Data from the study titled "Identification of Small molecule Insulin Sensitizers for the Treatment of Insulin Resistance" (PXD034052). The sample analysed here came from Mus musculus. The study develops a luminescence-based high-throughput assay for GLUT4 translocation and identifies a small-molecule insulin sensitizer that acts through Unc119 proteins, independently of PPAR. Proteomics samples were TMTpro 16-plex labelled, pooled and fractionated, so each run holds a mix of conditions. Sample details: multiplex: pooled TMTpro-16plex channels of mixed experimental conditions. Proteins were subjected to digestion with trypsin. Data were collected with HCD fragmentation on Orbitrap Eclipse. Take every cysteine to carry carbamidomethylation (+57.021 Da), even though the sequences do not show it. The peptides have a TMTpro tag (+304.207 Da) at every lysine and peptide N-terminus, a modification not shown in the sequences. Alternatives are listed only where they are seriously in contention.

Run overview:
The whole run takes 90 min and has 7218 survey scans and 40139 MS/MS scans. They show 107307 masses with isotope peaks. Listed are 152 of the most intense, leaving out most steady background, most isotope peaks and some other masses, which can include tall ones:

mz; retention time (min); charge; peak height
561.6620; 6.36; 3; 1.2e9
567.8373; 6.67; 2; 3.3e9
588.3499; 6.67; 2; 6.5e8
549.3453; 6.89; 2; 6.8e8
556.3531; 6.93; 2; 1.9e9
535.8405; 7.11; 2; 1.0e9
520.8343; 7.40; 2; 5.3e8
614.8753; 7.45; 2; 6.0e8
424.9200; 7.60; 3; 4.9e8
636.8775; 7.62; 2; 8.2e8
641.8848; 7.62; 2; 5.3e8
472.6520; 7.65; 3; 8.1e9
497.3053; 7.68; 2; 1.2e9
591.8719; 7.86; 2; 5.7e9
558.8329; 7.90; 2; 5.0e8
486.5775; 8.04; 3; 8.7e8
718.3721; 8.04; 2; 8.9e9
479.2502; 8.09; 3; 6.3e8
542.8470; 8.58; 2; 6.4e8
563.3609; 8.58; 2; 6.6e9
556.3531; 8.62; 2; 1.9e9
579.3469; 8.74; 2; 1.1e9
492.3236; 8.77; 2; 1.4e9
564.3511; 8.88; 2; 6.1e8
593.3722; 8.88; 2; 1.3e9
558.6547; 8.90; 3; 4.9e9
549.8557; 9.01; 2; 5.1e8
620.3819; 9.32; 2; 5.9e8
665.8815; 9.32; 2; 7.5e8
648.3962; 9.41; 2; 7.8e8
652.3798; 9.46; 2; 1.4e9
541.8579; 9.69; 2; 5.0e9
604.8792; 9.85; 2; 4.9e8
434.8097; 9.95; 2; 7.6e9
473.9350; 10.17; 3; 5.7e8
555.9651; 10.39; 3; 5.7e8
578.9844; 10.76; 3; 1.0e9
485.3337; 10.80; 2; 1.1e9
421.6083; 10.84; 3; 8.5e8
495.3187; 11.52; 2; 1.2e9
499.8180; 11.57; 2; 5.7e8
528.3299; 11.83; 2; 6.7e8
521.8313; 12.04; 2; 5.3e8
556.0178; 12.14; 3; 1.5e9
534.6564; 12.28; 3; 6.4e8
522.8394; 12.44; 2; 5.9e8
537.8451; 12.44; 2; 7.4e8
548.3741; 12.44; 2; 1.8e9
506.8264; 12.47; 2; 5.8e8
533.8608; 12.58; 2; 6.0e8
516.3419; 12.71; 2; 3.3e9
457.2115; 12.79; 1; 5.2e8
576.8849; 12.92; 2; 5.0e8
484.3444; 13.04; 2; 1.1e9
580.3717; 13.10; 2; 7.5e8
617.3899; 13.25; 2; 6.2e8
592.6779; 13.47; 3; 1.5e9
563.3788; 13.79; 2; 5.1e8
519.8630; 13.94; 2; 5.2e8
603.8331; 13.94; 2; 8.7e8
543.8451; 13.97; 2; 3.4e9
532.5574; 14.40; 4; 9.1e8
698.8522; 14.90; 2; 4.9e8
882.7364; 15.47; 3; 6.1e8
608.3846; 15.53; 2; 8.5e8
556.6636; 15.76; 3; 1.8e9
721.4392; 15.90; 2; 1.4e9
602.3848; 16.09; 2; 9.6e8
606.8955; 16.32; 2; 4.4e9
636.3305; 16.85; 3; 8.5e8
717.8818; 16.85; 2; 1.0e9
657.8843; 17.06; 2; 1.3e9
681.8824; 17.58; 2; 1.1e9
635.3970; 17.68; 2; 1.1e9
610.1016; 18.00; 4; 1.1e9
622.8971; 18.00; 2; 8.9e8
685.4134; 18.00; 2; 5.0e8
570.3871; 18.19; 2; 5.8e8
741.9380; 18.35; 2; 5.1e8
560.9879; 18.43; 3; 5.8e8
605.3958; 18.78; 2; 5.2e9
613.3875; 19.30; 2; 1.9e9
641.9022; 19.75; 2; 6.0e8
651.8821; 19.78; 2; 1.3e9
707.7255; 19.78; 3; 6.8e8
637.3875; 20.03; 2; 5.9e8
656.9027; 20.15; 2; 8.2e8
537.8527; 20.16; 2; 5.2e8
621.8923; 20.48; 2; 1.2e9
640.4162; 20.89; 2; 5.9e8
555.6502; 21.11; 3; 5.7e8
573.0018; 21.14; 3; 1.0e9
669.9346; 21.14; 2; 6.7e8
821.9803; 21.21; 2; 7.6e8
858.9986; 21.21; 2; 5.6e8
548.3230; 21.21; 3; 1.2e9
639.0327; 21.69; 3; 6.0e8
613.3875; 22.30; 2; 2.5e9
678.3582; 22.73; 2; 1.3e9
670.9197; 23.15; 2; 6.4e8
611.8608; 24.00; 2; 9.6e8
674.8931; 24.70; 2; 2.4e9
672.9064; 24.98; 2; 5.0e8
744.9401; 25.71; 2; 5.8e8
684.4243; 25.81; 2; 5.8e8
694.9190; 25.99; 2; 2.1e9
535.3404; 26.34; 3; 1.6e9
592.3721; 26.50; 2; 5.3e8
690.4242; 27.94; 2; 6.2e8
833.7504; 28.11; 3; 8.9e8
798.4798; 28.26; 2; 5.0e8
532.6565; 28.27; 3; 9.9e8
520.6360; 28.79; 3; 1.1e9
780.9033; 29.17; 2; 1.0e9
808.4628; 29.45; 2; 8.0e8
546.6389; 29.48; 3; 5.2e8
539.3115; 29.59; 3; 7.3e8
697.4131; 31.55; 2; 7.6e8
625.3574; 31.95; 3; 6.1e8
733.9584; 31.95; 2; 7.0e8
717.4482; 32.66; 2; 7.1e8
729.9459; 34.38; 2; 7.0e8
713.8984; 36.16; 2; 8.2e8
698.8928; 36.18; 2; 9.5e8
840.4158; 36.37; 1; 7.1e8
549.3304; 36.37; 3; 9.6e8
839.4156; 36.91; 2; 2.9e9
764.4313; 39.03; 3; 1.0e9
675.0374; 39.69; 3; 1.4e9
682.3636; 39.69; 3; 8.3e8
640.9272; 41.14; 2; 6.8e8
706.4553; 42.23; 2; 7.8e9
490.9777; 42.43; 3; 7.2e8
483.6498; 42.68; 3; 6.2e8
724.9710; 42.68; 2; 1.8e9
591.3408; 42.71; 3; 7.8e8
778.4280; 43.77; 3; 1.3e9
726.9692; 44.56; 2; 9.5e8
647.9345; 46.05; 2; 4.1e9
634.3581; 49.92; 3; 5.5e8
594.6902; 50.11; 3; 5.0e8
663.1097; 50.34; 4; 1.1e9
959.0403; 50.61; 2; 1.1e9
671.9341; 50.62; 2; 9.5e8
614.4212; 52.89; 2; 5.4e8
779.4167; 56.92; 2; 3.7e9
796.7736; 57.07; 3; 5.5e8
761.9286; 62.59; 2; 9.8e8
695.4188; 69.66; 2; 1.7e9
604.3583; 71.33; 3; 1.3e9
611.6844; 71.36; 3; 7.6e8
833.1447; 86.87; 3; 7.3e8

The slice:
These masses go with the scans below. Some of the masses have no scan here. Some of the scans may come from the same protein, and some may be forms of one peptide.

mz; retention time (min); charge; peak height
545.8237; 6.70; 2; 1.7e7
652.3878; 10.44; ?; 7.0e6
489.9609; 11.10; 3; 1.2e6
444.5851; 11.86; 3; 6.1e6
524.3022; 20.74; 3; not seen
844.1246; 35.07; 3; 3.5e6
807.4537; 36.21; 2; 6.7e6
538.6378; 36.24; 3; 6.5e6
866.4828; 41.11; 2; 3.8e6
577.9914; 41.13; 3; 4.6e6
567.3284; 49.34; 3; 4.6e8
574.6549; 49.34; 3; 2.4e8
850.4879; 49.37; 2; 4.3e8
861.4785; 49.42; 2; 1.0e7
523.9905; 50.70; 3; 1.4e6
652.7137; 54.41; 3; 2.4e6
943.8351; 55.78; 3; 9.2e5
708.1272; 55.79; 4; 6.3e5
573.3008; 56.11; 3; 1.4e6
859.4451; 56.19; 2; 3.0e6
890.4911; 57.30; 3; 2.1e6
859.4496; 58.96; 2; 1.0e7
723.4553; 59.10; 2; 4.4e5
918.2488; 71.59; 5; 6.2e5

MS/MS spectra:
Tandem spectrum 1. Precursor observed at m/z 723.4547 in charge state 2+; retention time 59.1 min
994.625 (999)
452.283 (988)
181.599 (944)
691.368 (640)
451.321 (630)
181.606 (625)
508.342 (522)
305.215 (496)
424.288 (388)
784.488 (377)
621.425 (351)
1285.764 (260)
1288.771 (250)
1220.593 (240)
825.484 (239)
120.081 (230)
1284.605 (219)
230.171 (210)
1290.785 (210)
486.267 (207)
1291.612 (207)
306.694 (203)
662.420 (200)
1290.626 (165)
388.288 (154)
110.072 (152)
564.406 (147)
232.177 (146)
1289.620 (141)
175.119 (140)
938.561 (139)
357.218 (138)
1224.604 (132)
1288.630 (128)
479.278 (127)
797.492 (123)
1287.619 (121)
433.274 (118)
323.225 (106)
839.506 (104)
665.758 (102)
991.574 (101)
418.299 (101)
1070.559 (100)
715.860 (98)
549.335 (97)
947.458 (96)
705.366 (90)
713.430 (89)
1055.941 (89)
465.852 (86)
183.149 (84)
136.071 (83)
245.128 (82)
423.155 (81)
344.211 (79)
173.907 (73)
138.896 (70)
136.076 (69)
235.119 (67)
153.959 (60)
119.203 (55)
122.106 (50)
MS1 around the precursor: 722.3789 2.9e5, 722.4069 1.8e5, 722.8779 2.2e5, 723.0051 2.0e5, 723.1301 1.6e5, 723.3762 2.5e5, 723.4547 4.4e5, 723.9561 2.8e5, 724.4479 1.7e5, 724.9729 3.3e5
What each peak is:
451.321  y1
508.342  y2
621.425  y3
784.488  y4
994.625  y6
452.283  b1
549.335  b2
662.420  b3
825.484  b4
938.561  b5
424.288  a1
797.492  a4
120.081  imm F
136.076  imm Y
305.215  whole tag
Peptide candidates:
- FPLYLGK 0.99
Protein: Mediator of DNA damage checkpoint protein 1 (Mdc1, Q5PSV9)

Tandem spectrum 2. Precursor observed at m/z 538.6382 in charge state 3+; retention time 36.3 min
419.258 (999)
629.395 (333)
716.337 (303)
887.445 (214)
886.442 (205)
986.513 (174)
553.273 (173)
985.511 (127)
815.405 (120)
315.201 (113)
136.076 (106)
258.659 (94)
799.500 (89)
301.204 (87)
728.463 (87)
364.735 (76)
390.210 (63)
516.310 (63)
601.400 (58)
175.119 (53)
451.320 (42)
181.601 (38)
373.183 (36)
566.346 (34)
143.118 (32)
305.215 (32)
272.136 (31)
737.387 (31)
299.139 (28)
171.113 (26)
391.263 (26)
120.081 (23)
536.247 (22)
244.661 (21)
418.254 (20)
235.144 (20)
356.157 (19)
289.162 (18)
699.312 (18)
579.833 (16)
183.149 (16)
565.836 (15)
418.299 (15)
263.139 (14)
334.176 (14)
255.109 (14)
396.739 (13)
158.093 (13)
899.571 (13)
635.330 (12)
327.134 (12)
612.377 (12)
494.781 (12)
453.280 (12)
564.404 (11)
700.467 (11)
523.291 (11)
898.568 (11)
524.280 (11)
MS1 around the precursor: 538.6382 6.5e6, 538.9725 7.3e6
What each peak is:
175.119  y1
289.162  y2
390.210  y3
553.273  y4
716.337  y5
815.405  y6
886.442  y7
985.511  y8
419.258  b1
516.310  b2
629.395  b3
728.463  b4
799.500  b5
898.568  b6
158.093  y1-NH3
272.136  y2-NH3
373.183  y3-NH3
536.247  y4-NH3
699.312  y5-NH3
391.263  a1
601.400  a3
700.467  a4
143.118  internal-VA-CO
171.113  internal-VA
235.144  internal-VY-CO
263.139  internal-VY
299.139  internal-YY-CO
327.134  internal-YY
334.176  internal-AVY
136.076  imm Y
305.215  whole tag
887.445  y7 M+1
Peptide candidates:
- NPLVAVYYTNR 0.99
Protein: E3 ubiquitin-protein ligase CHIP (Stub1, Q9WUD1)

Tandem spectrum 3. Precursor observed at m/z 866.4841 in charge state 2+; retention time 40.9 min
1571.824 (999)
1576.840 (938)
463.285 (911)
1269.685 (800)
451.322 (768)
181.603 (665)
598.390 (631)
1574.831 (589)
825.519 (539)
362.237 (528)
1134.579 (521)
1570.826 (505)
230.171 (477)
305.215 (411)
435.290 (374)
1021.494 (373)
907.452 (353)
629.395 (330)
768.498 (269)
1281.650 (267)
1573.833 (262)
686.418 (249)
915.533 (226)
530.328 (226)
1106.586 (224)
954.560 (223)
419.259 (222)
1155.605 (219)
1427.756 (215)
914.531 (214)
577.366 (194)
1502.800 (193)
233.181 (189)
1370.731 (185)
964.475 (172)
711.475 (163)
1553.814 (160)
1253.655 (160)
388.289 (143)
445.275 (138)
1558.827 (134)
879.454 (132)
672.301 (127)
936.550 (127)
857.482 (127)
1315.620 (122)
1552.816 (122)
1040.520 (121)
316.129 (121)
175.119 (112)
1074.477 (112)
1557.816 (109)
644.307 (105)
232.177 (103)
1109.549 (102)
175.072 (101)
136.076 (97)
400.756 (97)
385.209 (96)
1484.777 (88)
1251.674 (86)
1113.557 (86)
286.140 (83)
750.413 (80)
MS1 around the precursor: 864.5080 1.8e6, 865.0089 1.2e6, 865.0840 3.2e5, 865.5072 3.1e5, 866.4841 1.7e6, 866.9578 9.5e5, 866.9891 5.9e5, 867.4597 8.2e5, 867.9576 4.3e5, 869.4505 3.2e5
What each peak is:
451.322  y1
598.390  y2
711.475  y3
768.498  y4
825.519  y5
954.560  y6
1269.685  y8
1370.731  y9
362.237  b1
463.285  b2
907.452  b5
964.475  b6
1021.494  b7
1134.579  b8
1281.650  b9
936.550  y6-H2O
1155.605  y7-NH3
1251.674  y8-H2O
445.275  b2-H2O
435.290  a2
879.454  a5
1106.586  a8
1253.655  a9
857.482  precursor-H2O++
316.129  internal-PW(diox)
672.301  internal-PW(diox)EGGL
305.215  whole tag
Peptide candidates:
- GTPW(diox)EGGLFK 0.90
Protein: SUMO-conjugating enzyme UBC9 (Ube2i, P63280)

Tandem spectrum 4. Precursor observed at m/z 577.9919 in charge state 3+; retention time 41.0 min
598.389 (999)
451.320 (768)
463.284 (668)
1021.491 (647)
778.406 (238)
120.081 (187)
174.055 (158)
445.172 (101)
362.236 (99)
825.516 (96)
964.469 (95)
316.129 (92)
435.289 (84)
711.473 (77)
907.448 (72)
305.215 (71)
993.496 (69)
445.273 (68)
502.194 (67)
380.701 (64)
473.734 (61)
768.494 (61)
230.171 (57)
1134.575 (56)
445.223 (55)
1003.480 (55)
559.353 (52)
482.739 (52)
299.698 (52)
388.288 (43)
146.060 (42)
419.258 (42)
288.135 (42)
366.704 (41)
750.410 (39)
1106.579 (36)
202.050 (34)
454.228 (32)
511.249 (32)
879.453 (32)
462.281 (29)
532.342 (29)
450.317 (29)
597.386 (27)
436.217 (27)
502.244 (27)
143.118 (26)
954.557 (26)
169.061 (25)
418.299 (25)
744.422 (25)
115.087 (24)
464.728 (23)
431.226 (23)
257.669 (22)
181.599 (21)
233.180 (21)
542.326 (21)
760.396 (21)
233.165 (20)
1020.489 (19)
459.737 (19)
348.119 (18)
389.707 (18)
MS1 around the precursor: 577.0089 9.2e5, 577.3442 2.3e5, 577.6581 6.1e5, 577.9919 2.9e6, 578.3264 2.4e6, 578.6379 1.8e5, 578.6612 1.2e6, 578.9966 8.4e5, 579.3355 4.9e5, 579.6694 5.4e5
The same neutral mass as scan 3, in a different charge state and at about the same time. The peaks in common include that scan's b7, b8, y1, y2, y3, y4, y5 and y6.
What each peak is:
451.320  y1
598.389  y2
299.698  y2++
711.473  y3
768.494  y4
825.516  y5
954.557  y6
362.236  b1
463.284  b2
778.406  b4
907.448  b5
964.469  b6
1021.491  b7
1134.575  b8
445.273  b2-H2O
542.326  b3-H2O
760.396  b4-H2O
1003.480  b7-H2O
435.289  a2
532.342  a3
750.410  a4
879.453  a5
993.496  a7
1106.579  a8
288.135  internal-PW(diox)-CO
316.129  internal-PW(diox)
348.119  internal-W(diox)E
445.172  internal-PW(diox)E
502.194  internal-PW(diox)EG
120.081  imm F
305.215  whole tag
Peptide candidates:
- GTPW(diox)EGGLFK 0.90
Protein: SUMO-conjugating enzyme UBC9 (Ube2i, P63280)

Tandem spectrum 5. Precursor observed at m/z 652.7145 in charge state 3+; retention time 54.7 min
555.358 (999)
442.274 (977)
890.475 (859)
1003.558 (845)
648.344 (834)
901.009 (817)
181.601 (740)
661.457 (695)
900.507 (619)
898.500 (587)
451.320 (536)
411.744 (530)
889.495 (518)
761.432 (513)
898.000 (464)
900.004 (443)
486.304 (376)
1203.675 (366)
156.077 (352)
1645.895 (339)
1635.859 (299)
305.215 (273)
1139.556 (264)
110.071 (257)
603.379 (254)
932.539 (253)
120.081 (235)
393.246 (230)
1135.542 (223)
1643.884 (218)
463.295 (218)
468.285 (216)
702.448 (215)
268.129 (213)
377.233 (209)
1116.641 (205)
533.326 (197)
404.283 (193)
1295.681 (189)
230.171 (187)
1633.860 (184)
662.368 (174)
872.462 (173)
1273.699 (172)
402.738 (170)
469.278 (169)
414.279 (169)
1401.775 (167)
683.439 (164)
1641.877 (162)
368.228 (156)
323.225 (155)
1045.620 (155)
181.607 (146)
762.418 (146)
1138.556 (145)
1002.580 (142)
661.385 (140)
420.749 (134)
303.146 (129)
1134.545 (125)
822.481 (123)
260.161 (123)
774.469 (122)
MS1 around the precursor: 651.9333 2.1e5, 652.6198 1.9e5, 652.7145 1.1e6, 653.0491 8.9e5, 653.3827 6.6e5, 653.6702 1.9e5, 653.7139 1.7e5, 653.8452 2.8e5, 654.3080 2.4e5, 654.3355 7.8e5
What each peak is:
486.304  y4
761.432  y6
890.475  y7
1003.558  y8
1116.641  y9
1203.675  y10
1401.775  y12
442.274  b1
555.358  b2
377.233  b4++
420.749  b5++
469.278  y4-NH3
872.462  y7-H2O
368.228  b4-H2O++
822.481  b5-H2O
411.744  b5-H2O++
414.279  a1
110.071  imm H
120.081  imm F
305.215  whole tag
Peptide candidates:
- HLPTSIIEFQPTLR 0.99
Protein: Conserved oligomeric Golgi complex subunit 1 (Cog1, Q9Z160)

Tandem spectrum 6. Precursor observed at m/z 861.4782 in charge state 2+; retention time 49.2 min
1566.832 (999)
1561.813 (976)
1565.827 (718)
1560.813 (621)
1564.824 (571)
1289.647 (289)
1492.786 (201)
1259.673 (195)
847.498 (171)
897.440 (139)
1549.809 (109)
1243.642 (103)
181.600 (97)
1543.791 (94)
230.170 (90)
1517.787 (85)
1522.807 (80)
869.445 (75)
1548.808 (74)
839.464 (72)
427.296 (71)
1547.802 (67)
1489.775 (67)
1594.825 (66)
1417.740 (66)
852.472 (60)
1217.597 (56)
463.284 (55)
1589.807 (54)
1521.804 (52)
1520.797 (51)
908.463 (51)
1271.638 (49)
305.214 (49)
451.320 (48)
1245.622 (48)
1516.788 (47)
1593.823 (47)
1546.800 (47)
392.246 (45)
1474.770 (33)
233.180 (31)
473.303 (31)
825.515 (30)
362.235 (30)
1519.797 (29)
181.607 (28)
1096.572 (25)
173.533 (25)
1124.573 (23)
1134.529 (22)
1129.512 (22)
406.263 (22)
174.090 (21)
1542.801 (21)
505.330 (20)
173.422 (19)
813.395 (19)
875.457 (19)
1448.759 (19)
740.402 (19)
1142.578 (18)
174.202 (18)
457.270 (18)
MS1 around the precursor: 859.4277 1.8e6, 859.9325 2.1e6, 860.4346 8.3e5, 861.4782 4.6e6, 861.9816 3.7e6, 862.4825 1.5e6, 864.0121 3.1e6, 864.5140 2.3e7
What each peak is:
451.320  y1
825.515  y5
1259.673  y8
362.235  b1
463.284  b2
897.440  b5
1124.573  b8
1271.638  b9
869.445  a5
1096.572  a8
1243.642  a9
852.472  precursor-H2O++
305.214  whole tag
Peptide candidates:
- GTPWEGGLFK, carrying a sodium ion in place of a proton (+21.982 Da) at an undetermined site 0.40
Protein: SUMO-conjugating enzyme UBC9 (Ube2i, P63280), if the peptide is right

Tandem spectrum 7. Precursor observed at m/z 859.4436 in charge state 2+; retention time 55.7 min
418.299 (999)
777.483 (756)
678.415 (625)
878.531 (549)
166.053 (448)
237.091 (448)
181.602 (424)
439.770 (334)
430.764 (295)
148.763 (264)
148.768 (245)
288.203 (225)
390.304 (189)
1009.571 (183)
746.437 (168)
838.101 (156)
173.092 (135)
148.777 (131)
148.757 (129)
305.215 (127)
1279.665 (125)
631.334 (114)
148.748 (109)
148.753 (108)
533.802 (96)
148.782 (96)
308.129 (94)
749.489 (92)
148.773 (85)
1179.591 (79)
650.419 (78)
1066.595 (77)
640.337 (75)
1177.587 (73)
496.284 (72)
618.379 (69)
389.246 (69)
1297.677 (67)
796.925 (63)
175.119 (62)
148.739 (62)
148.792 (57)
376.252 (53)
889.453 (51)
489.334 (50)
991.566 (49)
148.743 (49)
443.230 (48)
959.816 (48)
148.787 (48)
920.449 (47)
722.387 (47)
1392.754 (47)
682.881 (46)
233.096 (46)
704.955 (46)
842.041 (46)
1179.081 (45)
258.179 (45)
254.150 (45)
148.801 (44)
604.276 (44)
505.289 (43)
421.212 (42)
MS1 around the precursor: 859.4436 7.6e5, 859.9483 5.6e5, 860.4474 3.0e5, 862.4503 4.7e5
What each peak is:
166.053  y1
237.091  y2
308.129  y3
421.212  y4
418.299  b1
678.415  b3
777.483  b4
878.531  b5
1009.571  b6
1066.595  b7
1297.677  b10
173.092  y2-CH4SO
991.566  b6-H2O
1279.665  b10-H2O
1392.754  b11-H2O
390.304  a1
650.419  a3
749.489  a4
233.096  internal-TM
305.215  whole tag
Peptide candidates:
- LPYVTMGSGSLAAM(ox) 0.99
Protein: Proteasome subunit beta type-7 (Psmb7, P70195)

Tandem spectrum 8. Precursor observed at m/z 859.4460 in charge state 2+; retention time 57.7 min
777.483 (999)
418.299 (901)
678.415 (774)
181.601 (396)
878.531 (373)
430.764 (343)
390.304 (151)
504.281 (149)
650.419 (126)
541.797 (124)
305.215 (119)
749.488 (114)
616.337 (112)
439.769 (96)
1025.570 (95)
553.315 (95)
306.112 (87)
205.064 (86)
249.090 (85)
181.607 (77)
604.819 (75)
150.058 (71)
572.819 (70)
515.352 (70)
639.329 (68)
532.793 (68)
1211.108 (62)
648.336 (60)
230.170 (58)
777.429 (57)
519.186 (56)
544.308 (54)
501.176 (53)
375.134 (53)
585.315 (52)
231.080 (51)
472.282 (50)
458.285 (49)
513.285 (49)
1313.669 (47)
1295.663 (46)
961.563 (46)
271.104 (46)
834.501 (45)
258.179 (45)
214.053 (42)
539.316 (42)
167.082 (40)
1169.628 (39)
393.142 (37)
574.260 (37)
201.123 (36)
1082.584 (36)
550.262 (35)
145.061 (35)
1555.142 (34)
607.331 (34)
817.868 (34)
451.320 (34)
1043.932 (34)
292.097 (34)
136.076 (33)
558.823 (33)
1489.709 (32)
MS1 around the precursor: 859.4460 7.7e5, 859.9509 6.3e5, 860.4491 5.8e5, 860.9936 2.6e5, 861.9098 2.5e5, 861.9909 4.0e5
The same precursor as scan 7, but 2 min later. A modification may sit on another residue here, which would move the fragments between the two sites. The peaks in common include that scan's b1, b3, b4 and b5.
What each peak is:
150.058  y1
418.299  b1
515.352  b2
678.415  b3
777.483  b4
878.531  b5
1025.570  b6
1082.584  b7
1169.628  b8
1313.669  b10
961.563  b6-CH4SO
1295.663  b10-H2O
390.304  a1
650.419  a3
749.488  a4
145.061  internal-GS
201.123  internal-VT
205.064  internal-M(ox)G
231.080  internal-TM(ox)-H2O
249.090  internal-TM(ox)
292.097  internal-M(ox)GS
306.112  internal-TM(ox)G
393.142  internal-TM(ox)GS
136.076  imm Y
305.215  whole tag
Peptide candidates:
- LPYVTM(ox)GSGSLAAM 0.99
Protein: Proteasome subunit beta type-7 (Psmb7, P70195)

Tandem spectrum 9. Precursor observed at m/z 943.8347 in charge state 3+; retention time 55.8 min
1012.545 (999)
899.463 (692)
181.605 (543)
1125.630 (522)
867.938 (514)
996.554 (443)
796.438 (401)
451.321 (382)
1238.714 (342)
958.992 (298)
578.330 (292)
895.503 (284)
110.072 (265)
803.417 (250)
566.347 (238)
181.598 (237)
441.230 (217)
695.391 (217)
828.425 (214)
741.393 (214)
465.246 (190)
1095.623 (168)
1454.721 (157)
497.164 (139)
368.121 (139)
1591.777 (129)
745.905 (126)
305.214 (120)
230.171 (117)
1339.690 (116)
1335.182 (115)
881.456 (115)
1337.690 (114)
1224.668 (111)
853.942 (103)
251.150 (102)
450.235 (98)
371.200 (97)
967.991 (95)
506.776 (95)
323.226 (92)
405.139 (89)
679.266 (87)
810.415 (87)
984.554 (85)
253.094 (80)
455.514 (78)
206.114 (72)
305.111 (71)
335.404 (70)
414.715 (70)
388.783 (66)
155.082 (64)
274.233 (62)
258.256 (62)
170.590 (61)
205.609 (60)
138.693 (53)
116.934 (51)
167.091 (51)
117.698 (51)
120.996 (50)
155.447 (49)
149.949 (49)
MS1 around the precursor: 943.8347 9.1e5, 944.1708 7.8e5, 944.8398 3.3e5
What each peak is:
451.321  y1
566.347  y2
695.391  y3
796.438  y4
895.503  y5
996.554  y6
1095.623  y7
1224.668  y8
1339.690  y9
1454.721  y10
1591.777  y11
465.246  b1
578.330  b2
741.393  b3
828.425  b4
899.463  b5
1012.545  b6
1125.630  b7
1238.714  b8
745.905  b10++
803.417  b11++
867.938  b12++
967.991  b14++
810.415  b4-H2O
881.456  b5-H2O
958.992  b14-H2O++
984.554  a6
251.150  internal-LH
253.094  internal-HD
368.121  internal-HDD
497.164  internal-HDDE
110.072  imm H
305.214  whole tag
Peptide candidates:
- CIYSALILHDDEVTVTEDK 0.99
Protein: Large ribosomal subunit protein P1 (Rplp1, P47955)

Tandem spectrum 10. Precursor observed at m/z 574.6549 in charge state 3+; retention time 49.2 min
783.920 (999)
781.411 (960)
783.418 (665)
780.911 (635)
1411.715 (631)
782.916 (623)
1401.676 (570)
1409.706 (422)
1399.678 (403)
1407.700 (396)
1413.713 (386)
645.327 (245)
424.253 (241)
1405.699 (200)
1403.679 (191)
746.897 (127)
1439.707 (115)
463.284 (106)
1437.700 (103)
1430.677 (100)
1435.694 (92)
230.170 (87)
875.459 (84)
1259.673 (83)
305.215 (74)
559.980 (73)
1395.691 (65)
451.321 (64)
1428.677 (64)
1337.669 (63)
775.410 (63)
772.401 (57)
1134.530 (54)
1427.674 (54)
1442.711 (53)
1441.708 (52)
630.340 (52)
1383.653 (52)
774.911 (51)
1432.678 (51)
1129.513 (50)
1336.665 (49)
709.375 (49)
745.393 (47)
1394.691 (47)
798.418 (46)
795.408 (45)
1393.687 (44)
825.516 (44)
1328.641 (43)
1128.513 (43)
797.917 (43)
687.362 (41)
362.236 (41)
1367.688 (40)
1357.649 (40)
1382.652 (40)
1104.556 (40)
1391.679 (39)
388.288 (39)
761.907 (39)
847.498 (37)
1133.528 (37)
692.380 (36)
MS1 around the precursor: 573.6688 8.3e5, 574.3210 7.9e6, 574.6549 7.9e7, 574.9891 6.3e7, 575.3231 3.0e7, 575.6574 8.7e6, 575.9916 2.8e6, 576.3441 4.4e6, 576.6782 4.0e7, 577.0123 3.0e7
What each peak is: none
Peptide candidates: no reliable match

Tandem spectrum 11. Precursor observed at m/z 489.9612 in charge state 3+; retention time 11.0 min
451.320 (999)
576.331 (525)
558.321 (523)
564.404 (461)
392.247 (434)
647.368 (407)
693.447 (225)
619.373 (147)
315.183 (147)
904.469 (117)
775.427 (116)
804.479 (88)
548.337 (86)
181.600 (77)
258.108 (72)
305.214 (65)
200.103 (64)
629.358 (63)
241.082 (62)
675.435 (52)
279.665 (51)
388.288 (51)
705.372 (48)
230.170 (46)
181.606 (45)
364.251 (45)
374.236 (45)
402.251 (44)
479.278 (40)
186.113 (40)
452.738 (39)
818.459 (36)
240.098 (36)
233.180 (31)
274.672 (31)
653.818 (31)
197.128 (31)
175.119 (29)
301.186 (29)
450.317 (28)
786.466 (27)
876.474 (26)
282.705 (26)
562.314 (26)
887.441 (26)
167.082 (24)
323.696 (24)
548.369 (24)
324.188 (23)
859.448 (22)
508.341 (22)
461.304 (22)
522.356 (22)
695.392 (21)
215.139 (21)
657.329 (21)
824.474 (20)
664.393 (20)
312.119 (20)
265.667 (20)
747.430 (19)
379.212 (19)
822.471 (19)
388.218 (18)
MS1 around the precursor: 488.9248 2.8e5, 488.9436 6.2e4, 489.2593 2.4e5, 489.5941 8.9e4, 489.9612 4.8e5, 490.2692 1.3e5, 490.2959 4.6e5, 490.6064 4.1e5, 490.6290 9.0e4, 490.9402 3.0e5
What each peak is:
451.320  y1
564.404  y2
282.705  y2++
693.447  y3
392.247  b1
576.331  b3
647.368  b4
775.427  b5
904.469  b6
675.435  y3-H2O
804.479  y4-NH3
402.251  y4-H2O++
558.321  b3-H2O
629.358  b4-H2O
887.441  b6-NH3
364.251  a1
461.304  a2
548.337  a3
619.373  a4
747.430  a5
876.474  a6
200.103  internal-AQ
240.098  internal-QE-H2O
258.108  internal-QE
305.214  whole tag
Peptide candidates:
- SPSAQELK 0.98
Protein: E3 ubiquitin-protein ligase CHIP (Stub1, Q9WUD1)

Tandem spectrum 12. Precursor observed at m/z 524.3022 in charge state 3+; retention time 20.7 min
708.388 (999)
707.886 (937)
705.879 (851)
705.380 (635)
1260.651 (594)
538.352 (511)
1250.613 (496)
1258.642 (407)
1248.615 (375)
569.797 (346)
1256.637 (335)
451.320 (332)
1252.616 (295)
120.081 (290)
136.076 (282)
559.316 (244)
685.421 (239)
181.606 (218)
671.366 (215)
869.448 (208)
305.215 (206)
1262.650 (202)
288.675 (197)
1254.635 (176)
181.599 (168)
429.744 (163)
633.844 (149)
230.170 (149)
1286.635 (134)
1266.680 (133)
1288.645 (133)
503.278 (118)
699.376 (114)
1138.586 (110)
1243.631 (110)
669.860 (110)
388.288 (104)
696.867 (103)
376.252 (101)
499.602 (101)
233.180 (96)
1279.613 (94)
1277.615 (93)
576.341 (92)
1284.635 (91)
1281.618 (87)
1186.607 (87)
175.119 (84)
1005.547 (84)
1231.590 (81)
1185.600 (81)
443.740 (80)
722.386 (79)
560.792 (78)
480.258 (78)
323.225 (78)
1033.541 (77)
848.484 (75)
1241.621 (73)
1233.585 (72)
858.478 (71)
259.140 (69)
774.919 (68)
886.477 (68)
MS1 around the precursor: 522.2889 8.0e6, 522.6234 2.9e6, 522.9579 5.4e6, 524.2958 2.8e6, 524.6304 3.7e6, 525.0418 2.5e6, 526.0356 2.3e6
What each peak is:
451.320  y1
538.352  y2
685.421  y3
848.484  y4
576.341  b2
288.675  b2++
886.477  b4
443.740  b4++
1033.541  b5
560.792  b6++
559.316  b2-NH3
869.448  b4-NH3
858.478  a4
1005.547  a5
120.081  imm F
136.076  imm Y
305.215  whole tag
Peptide candidates:
- RDFYFSK 0.98
Protein: Microtubule-associated protein RP/EB family member 3 (Mapre3, Q6PER3)

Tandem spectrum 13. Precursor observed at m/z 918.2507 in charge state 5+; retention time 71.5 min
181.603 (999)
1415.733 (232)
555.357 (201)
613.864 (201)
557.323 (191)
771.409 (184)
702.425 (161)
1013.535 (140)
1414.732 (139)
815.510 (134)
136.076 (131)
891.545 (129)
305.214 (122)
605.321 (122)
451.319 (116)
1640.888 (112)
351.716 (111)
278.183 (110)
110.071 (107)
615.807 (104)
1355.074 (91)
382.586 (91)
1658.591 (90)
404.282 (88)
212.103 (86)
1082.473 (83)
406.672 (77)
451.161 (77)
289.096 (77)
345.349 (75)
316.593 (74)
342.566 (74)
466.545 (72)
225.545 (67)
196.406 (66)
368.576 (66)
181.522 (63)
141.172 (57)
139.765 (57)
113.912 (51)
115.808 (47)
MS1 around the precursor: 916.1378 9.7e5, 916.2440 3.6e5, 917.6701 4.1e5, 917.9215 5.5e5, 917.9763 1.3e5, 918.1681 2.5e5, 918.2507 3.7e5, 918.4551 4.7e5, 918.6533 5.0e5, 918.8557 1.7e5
What each peak is:
771.409  y7
1013.535  y9
1414.732  y13
1640.888  y15
555.357  b2
278.183  b2++
702.425  b3
351.716  b3++
815.510  b4
557.323  b7++
613.864  b8++
289.096  internal-CGA
110.071  imm H
136.076  imm Y
305.214  whole tag
1415.733  y13 M+1
Peptide candidates:
- IHFISPNIYCCGAGTAADTDM(ox)TTQLISSNLELHSLTTGR as its M+1 isotope 0.25
- IHFISPNIYCCGAGTAADTDM(ox)TTQ(deam)LISSNLELHSLTTGR 0.25
- IHFISPNIYCCGAGTAADTDM(ox)TTQLISSN(deam)LELHSLTTGR 0.05
Deamidation and a 13C precursor both add about 1 Da.
Protein: Proteasome subunit beta type-7 (Psmb7, P70195), if the peptide is right

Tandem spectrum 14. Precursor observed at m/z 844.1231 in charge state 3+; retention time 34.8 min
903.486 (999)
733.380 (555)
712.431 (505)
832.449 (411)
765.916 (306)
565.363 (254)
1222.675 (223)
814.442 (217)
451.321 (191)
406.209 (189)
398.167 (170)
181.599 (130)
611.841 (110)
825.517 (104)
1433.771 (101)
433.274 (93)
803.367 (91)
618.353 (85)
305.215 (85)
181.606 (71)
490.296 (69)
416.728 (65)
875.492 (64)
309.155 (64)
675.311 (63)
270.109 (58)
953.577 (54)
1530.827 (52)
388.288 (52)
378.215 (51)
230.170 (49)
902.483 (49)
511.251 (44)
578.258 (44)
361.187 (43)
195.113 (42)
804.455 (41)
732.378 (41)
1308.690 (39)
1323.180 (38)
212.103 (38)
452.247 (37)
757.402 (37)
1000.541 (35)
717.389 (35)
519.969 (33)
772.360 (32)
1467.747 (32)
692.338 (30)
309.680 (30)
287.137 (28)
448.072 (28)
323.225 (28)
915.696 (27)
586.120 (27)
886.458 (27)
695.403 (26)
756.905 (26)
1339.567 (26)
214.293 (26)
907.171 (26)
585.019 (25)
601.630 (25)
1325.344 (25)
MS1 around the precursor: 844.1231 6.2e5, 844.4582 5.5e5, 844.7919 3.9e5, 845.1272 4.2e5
What each peak is:
451.321  y1
565.363  y2
712.431  y3
825.517  y4
953.577  y5
1222.675  y8
611.841  y8++
1433.771  y10
717.389  y10++
1530.827  y11
765.916  y11++
814.442  y12++
433.274  b1
490.296  b2
618.353  b3
733.380  b4
832.449  b5
903.486  b6
1000.541  b7
1308.690  b10
695.403  y3-NH3
756.905  y11-H2O++
757.402  y11-NH3++
886.458  b6-NH3
804.455  a5
875.492  a6
195.113  internal-PP
212.103  internal-PN
270.109  internal-PGD
309.155  internal-PPN
398.167  internal-PGDQ
406.209  internal-PPPN
511.251  internal-PGDQI
578.258  internal-PPNPGD
305.215  whole tag
Peptide candidates:
- QGQDVAPPPNPGDQIFNK 0.99
Protein: Microtubule-associated protein RP/EB family member 3 (Mapre3, Q6PER3)

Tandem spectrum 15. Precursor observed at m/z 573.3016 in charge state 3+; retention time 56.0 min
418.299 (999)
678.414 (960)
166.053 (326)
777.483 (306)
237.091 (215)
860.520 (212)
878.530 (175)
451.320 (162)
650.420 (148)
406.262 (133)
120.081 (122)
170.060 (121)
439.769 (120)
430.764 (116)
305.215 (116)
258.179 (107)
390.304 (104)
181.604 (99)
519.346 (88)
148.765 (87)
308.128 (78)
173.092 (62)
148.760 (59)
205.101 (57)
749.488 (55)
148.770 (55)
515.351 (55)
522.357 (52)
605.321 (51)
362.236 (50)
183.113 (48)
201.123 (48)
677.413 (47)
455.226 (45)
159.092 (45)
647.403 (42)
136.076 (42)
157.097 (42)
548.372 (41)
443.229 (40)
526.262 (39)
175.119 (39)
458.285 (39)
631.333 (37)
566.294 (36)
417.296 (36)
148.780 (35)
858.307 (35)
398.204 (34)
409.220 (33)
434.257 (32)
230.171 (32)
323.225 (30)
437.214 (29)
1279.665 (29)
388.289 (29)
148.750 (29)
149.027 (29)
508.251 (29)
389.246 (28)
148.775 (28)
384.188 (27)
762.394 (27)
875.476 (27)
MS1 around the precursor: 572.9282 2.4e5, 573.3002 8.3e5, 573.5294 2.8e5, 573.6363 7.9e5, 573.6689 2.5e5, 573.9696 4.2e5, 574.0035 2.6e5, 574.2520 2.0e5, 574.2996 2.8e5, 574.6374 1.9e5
The same neutral mass as scan 8, in a different charge state, but 2 min earlier. A modification may sit on another residue here, which would move the fragments between the two sites. Shared peaks include scan 8's b1, b2, b3, b4 and b5.
What each peak is:
166.053  y1
237.091  y2
308.128  y3
418.299  b1
515.351  b2
678.414  b3
777.483  b4
878.530  b5
173.092  y2-CH4SO
860.520  b5-H2O
1279.665  b10-H2O
390.304  a1
650.420  a3
749.488  a4
183.113  internal-VT-H2O
201.123  internal-VT
136.076  imm Y
305.215  whole tag
Peptide candidates:
- LPYVTMGSGSLAAM(ox) 0.99
Protein: Proteasome subunit beta type-7 (Psmb7, P70195)

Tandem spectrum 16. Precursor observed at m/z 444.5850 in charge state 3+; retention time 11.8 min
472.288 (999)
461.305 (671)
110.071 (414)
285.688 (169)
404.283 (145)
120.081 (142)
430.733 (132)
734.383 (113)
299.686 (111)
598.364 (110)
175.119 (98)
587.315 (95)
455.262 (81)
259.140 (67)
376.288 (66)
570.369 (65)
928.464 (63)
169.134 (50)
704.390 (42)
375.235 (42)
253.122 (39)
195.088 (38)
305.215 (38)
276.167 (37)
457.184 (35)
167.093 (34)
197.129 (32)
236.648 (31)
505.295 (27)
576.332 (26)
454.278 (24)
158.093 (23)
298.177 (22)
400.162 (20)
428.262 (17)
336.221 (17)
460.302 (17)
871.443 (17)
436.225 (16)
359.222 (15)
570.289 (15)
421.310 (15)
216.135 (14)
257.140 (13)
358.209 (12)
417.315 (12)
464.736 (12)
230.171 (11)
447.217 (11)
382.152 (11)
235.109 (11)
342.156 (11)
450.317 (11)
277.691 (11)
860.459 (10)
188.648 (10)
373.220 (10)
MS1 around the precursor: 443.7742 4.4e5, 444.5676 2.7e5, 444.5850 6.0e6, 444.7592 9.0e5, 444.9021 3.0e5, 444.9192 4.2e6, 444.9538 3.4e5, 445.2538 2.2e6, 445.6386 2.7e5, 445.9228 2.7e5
What each peak is:
175.119  y1
276.167  y2
375.235  y3
472.288  y4
236.648  y4++
587.315  y5
734.383  y6
871.443  y7
436.225  y7++
928.464  y8
464.736  y8++
404.283  b1
461.305  b2
598.364  b3
299.686  b3++
373.220  b4++
860.459  b5
430.733  b5++
158.093  y1-NH3
259.140  y2-NH3
358.209  y3-NH3
454.278  y4-H2O
455.262  y4-NH3
570.289  y5-NH3
376.288  a1
570.369  a3
167.093  internal-GH-CO
169.134  internal-PV-CO
195.088  internal-GH
197.129  internal-PV
298.177  internal-PVT
342.156  internal-GHF
400.162  internal-HFD
457.184  internal-GHFD
110.071  imm H
120.081  imm F
305.215  whole tag
Peptide candidates:
- VGHFDPVTR 0.99
Protein: E3 ubiquitin-protein ligase CHIP (Stub1, Q9WUD1)

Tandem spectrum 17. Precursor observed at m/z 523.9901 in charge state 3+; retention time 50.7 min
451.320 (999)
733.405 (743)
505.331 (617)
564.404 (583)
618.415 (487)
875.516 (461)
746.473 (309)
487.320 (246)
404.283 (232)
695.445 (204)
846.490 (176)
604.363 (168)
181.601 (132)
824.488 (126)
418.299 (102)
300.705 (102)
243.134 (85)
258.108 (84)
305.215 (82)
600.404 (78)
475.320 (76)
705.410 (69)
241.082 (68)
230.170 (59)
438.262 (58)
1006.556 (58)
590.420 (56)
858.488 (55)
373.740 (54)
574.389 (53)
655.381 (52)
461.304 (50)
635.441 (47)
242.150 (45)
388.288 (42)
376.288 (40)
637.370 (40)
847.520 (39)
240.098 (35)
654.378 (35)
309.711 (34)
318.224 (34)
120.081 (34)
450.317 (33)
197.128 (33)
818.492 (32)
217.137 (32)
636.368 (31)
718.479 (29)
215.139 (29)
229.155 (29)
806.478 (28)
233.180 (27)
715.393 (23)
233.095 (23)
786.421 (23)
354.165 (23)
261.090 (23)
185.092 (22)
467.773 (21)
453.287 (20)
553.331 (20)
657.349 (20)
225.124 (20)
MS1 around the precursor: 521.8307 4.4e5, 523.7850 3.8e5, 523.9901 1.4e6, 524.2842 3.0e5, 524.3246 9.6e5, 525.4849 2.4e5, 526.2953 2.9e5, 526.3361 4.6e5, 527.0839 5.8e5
What each peak is:
451.320  y1
564.404  y2
695.445  y3
824.488  y4
404.283  b1
505.331  b2
618.415  b3
746.473  b4
875.516  b5
1006.556  b6
806.478  y4-H2O
467.773  y5-H2O++
487.320  b2-H2O
600.404  b3-H2O
858.488  b5-NH3
376.288  a1
590.420  a3
718.479  a4
847.520  a5
197.128  internal-TL-H2O
215.139  internal-TL
233.095  internal-EM-CO
240.098  internal-QE-H2O
242.150  internal-LQ
258.108  internal-QE
261.090  internal-EM
305.215  whole tag
Peptide candidates:
- VTLQEMLK 0.99
Protein: Conserved oligomeric Golgi complex subunit 1 (Cog1, Q9Z160)

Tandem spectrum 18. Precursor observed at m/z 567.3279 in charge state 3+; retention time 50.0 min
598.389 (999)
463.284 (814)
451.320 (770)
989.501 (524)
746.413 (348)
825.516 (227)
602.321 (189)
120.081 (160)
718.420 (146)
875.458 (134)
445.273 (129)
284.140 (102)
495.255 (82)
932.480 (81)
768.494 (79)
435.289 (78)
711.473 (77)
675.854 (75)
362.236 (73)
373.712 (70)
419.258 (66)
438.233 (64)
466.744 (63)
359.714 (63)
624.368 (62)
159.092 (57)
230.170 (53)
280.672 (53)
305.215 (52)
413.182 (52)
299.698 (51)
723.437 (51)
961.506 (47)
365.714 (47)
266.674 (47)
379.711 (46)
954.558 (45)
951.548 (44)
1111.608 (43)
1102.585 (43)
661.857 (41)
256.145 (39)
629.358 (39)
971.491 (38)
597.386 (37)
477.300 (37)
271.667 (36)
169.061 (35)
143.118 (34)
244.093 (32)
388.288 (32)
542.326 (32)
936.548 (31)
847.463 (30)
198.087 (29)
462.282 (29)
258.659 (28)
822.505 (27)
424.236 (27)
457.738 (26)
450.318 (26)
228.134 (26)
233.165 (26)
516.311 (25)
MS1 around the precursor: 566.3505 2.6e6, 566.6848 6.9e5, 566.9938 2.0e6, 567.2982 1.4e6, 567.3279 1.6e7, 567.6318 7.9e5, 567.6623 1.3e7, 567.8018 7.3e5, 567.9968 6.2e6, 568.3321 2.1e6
Against scan 3, the neutral mass is about 31.99 Da lighter. The peaks in common include scan 3's b1, b2, y1, y2, y3, y4, y5 and y6. Moved by the same mass: that scan's b5 to 875.458, b6 to 932.480, b7 to 989.501, b8 to 1102.585.
What each peak is:
451.320  y1
598.389  y2
299.698  y2++
711.473  y3
768.494  y4
825.516  y5
954.558  y6
362.236  b1
463.284  b2
746.413  b4
875.458  b5
932.480  b6
989.501  b7
1102.585  b8
936.548  y6-H2O
445.273  b2-H2O
542.326  b3-H2O
971.491  b7-H2O
435.289  a2
718.420  a4
847.463  a5
961.506  a7
228.134  internal-GGL
244.093  internal-EGG
256.145  internal-PW-CO
284.140  internal-PW
413.182  internal-PWE
120.081  imm F
159.092  imm W
305.215  whole tag
Peptide candidates:
- GTPWEGGLFK 0.99
Protein: SUMO-conjugating enzyme UBC9 (Ube2i, P63280)

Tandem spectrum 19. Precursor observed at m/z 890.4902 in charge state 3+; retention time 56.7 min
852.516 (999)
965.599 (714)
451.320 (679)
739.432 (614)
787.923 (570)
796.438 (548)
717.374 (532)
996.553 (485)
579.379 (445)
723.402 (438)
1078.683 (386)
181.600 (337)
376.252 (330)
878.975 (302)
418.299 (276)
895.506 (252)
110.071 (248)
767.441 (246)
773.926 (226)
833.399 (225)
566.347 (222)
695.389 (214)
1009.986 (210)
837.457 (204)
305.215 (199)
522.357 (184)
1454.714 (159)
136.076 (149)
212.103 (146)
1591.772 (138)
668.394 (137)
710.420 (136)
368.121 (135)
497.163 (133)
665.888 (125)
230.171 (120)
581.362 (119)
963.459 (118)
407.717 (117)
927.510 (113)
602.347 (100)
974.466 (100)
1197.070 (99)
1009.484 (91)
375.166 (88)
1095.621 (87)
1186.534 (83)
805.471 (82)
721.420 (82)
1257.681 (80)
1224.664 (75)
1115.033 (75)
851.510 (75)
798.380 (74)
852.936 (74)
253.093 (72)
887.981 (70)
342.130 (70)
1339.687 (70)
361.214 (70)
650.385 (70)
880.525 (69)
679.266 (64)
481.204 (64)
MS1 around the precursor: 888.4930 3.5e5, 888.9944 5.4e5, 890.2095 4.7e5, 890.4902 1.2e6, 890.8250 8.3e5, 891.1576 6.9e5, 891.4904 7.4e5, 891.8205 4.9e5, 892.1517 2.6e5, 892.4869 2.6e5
Compared with scan 9, the neutral mass is about 160.03 Da lighter. Shared peaks include that scan's y4, y5, y6, y7, y8, y9, y10 and y11. Moved by the same mass: scan 9's b2 to 418.299 (b1 here), b3 to 581.362 (b2 here), b4 to 668.394 (b3 here), b5 to 739.432 (b4 here), b6 to 852.516 (b5 here).
What each peak is:
451.320  y1
566.347  y2
695.389  y3
796.438  y4
895.506  y5
996.553  y6
1095.621  y7
1224.664  y8
1339.687  y9
1454.714  y10
1591.772  y11
852.936  y12++
418.299  b1
581.362  b2
668.394  b3
739.432  b4
852.516  b5
965.599  b6
1078.683  b7
665.888  b9++
723.402  b10++
787.923  b11++
837.457  b12++
887.981  b13++
650.385  b3-H2O
721.420  b4-H2O
878.975  b13-H2O++
253.093  internal-HD
368.121  internal-HDD
481.204  internal-LHDD
497.163  internal-HDDE
110.071  imm H
136.076  imm Y
305.215  whole tag
Peptide candidates:
- IYSALILHDDEVTVTEDK 0.99
Protein: Large ribosomal subunit protein P1 (Rplp1, P47955)

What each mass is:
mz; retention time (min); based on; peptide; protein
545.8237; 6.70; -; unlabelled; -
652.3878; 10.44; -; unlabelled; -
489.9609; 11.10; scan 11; SPSAQELK; Stub1
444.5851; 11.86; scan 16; VGHFDPVTR; Stub1
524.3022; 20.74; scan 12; RDFYFSK; Mapre3
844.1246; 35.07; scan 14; QGQDVAPPPNPGDQIFNK; Mapre3
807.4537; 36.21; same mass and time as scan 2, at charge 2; NPLVAVYYTNR; Stub1
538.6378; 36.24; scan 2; NPLVAVYYTNR; Stub1
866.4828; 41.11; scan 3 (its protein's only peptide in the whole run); GTPW(diox)EGGLFK; Ube2i (rests on one peptide)
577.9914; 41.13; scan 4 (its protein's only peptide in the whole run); GTPW(diox)EGGLFK; Ube2i (rests on one peptide)
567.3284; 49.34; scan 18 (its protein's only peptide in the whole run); GTPWEGGLFK; Ube2i (rests on one peptide)
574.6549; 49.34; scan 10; unlabelled; -
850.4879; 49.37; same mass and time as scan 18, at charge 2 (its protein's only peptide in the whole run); GTPWEGGLFK; Ube2i (rests on one peptide)
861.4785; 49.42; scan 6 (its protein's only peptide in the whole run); GTPWEGGLFK plus a sodium ion in place of a proton (+21.982 Da), site not determined (only a guess); Ube2i, if the peptide is right (rests on one peptide)
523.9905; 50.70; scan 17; VTLQEMLK; Cog1
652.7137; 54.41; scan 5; HLPTSIIEFQPTLR; Cog1
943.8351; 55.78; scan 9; CIYSALILHDDEVTVTEDK; Rplp1
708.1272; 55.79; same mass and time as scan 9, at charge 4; CIYSALILHDDEVTVTEDK; Rplp1
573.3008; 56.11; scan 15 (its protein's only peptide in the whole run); LPYVTMGSGSLAAM(ox); Psmb7 (rests on one peptide)
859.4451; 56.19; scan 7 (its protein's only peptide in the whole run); LPYVTMGSGSLAAM(ox); Psmb7 (rests on one peptide)
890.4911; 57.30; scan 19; IYSALILHDDEVTVTEDK; Rplp1
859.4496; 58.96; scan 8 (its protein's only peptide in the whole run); LPYVTM(ox)GSGSLAAM; Psmb7 (rests on one peptide)
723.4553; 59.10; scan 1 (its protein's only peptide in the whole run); FPLYLGK; Mdc1 (rests on one peptide)
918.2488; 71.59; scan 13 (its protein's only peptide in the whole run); IHFISPNIYCCGAGTAADTDM(ox)TTQLISSNLELHSLTTGR as its M+1 isotope (only a guess); Psmb7, if the peptide is right (rests on one peptide)

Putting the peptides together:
- Scans 2, 11 and 16: 3 peptides of E3 ubiquitin-protein ligase CHIP (Stub1, Q9WUD1). These scans cover residues 24-31, 57-67 and 265-273 of its 304 residues.
- Scans 5 and 17: 2 peptides of Conserved oligomeric Golgi complex subunit 1 (Cog1, Q9Z160). These scans cover residues 322-335 and 765-772 of its 980 residues.
- Scans 9 and 19: 2 peptides of Large ribosomal subunit protein P1 (Rplp1, P47955). These scans cover residues 9-27 of its 114 residues.
- Scans 12 and 14: 2 peptides of Microtubule-associated protein RP/EB family member 3 (Mapre3, Q6PER3). These scans cover residues 131-148 and 223-229 of its 281 residues.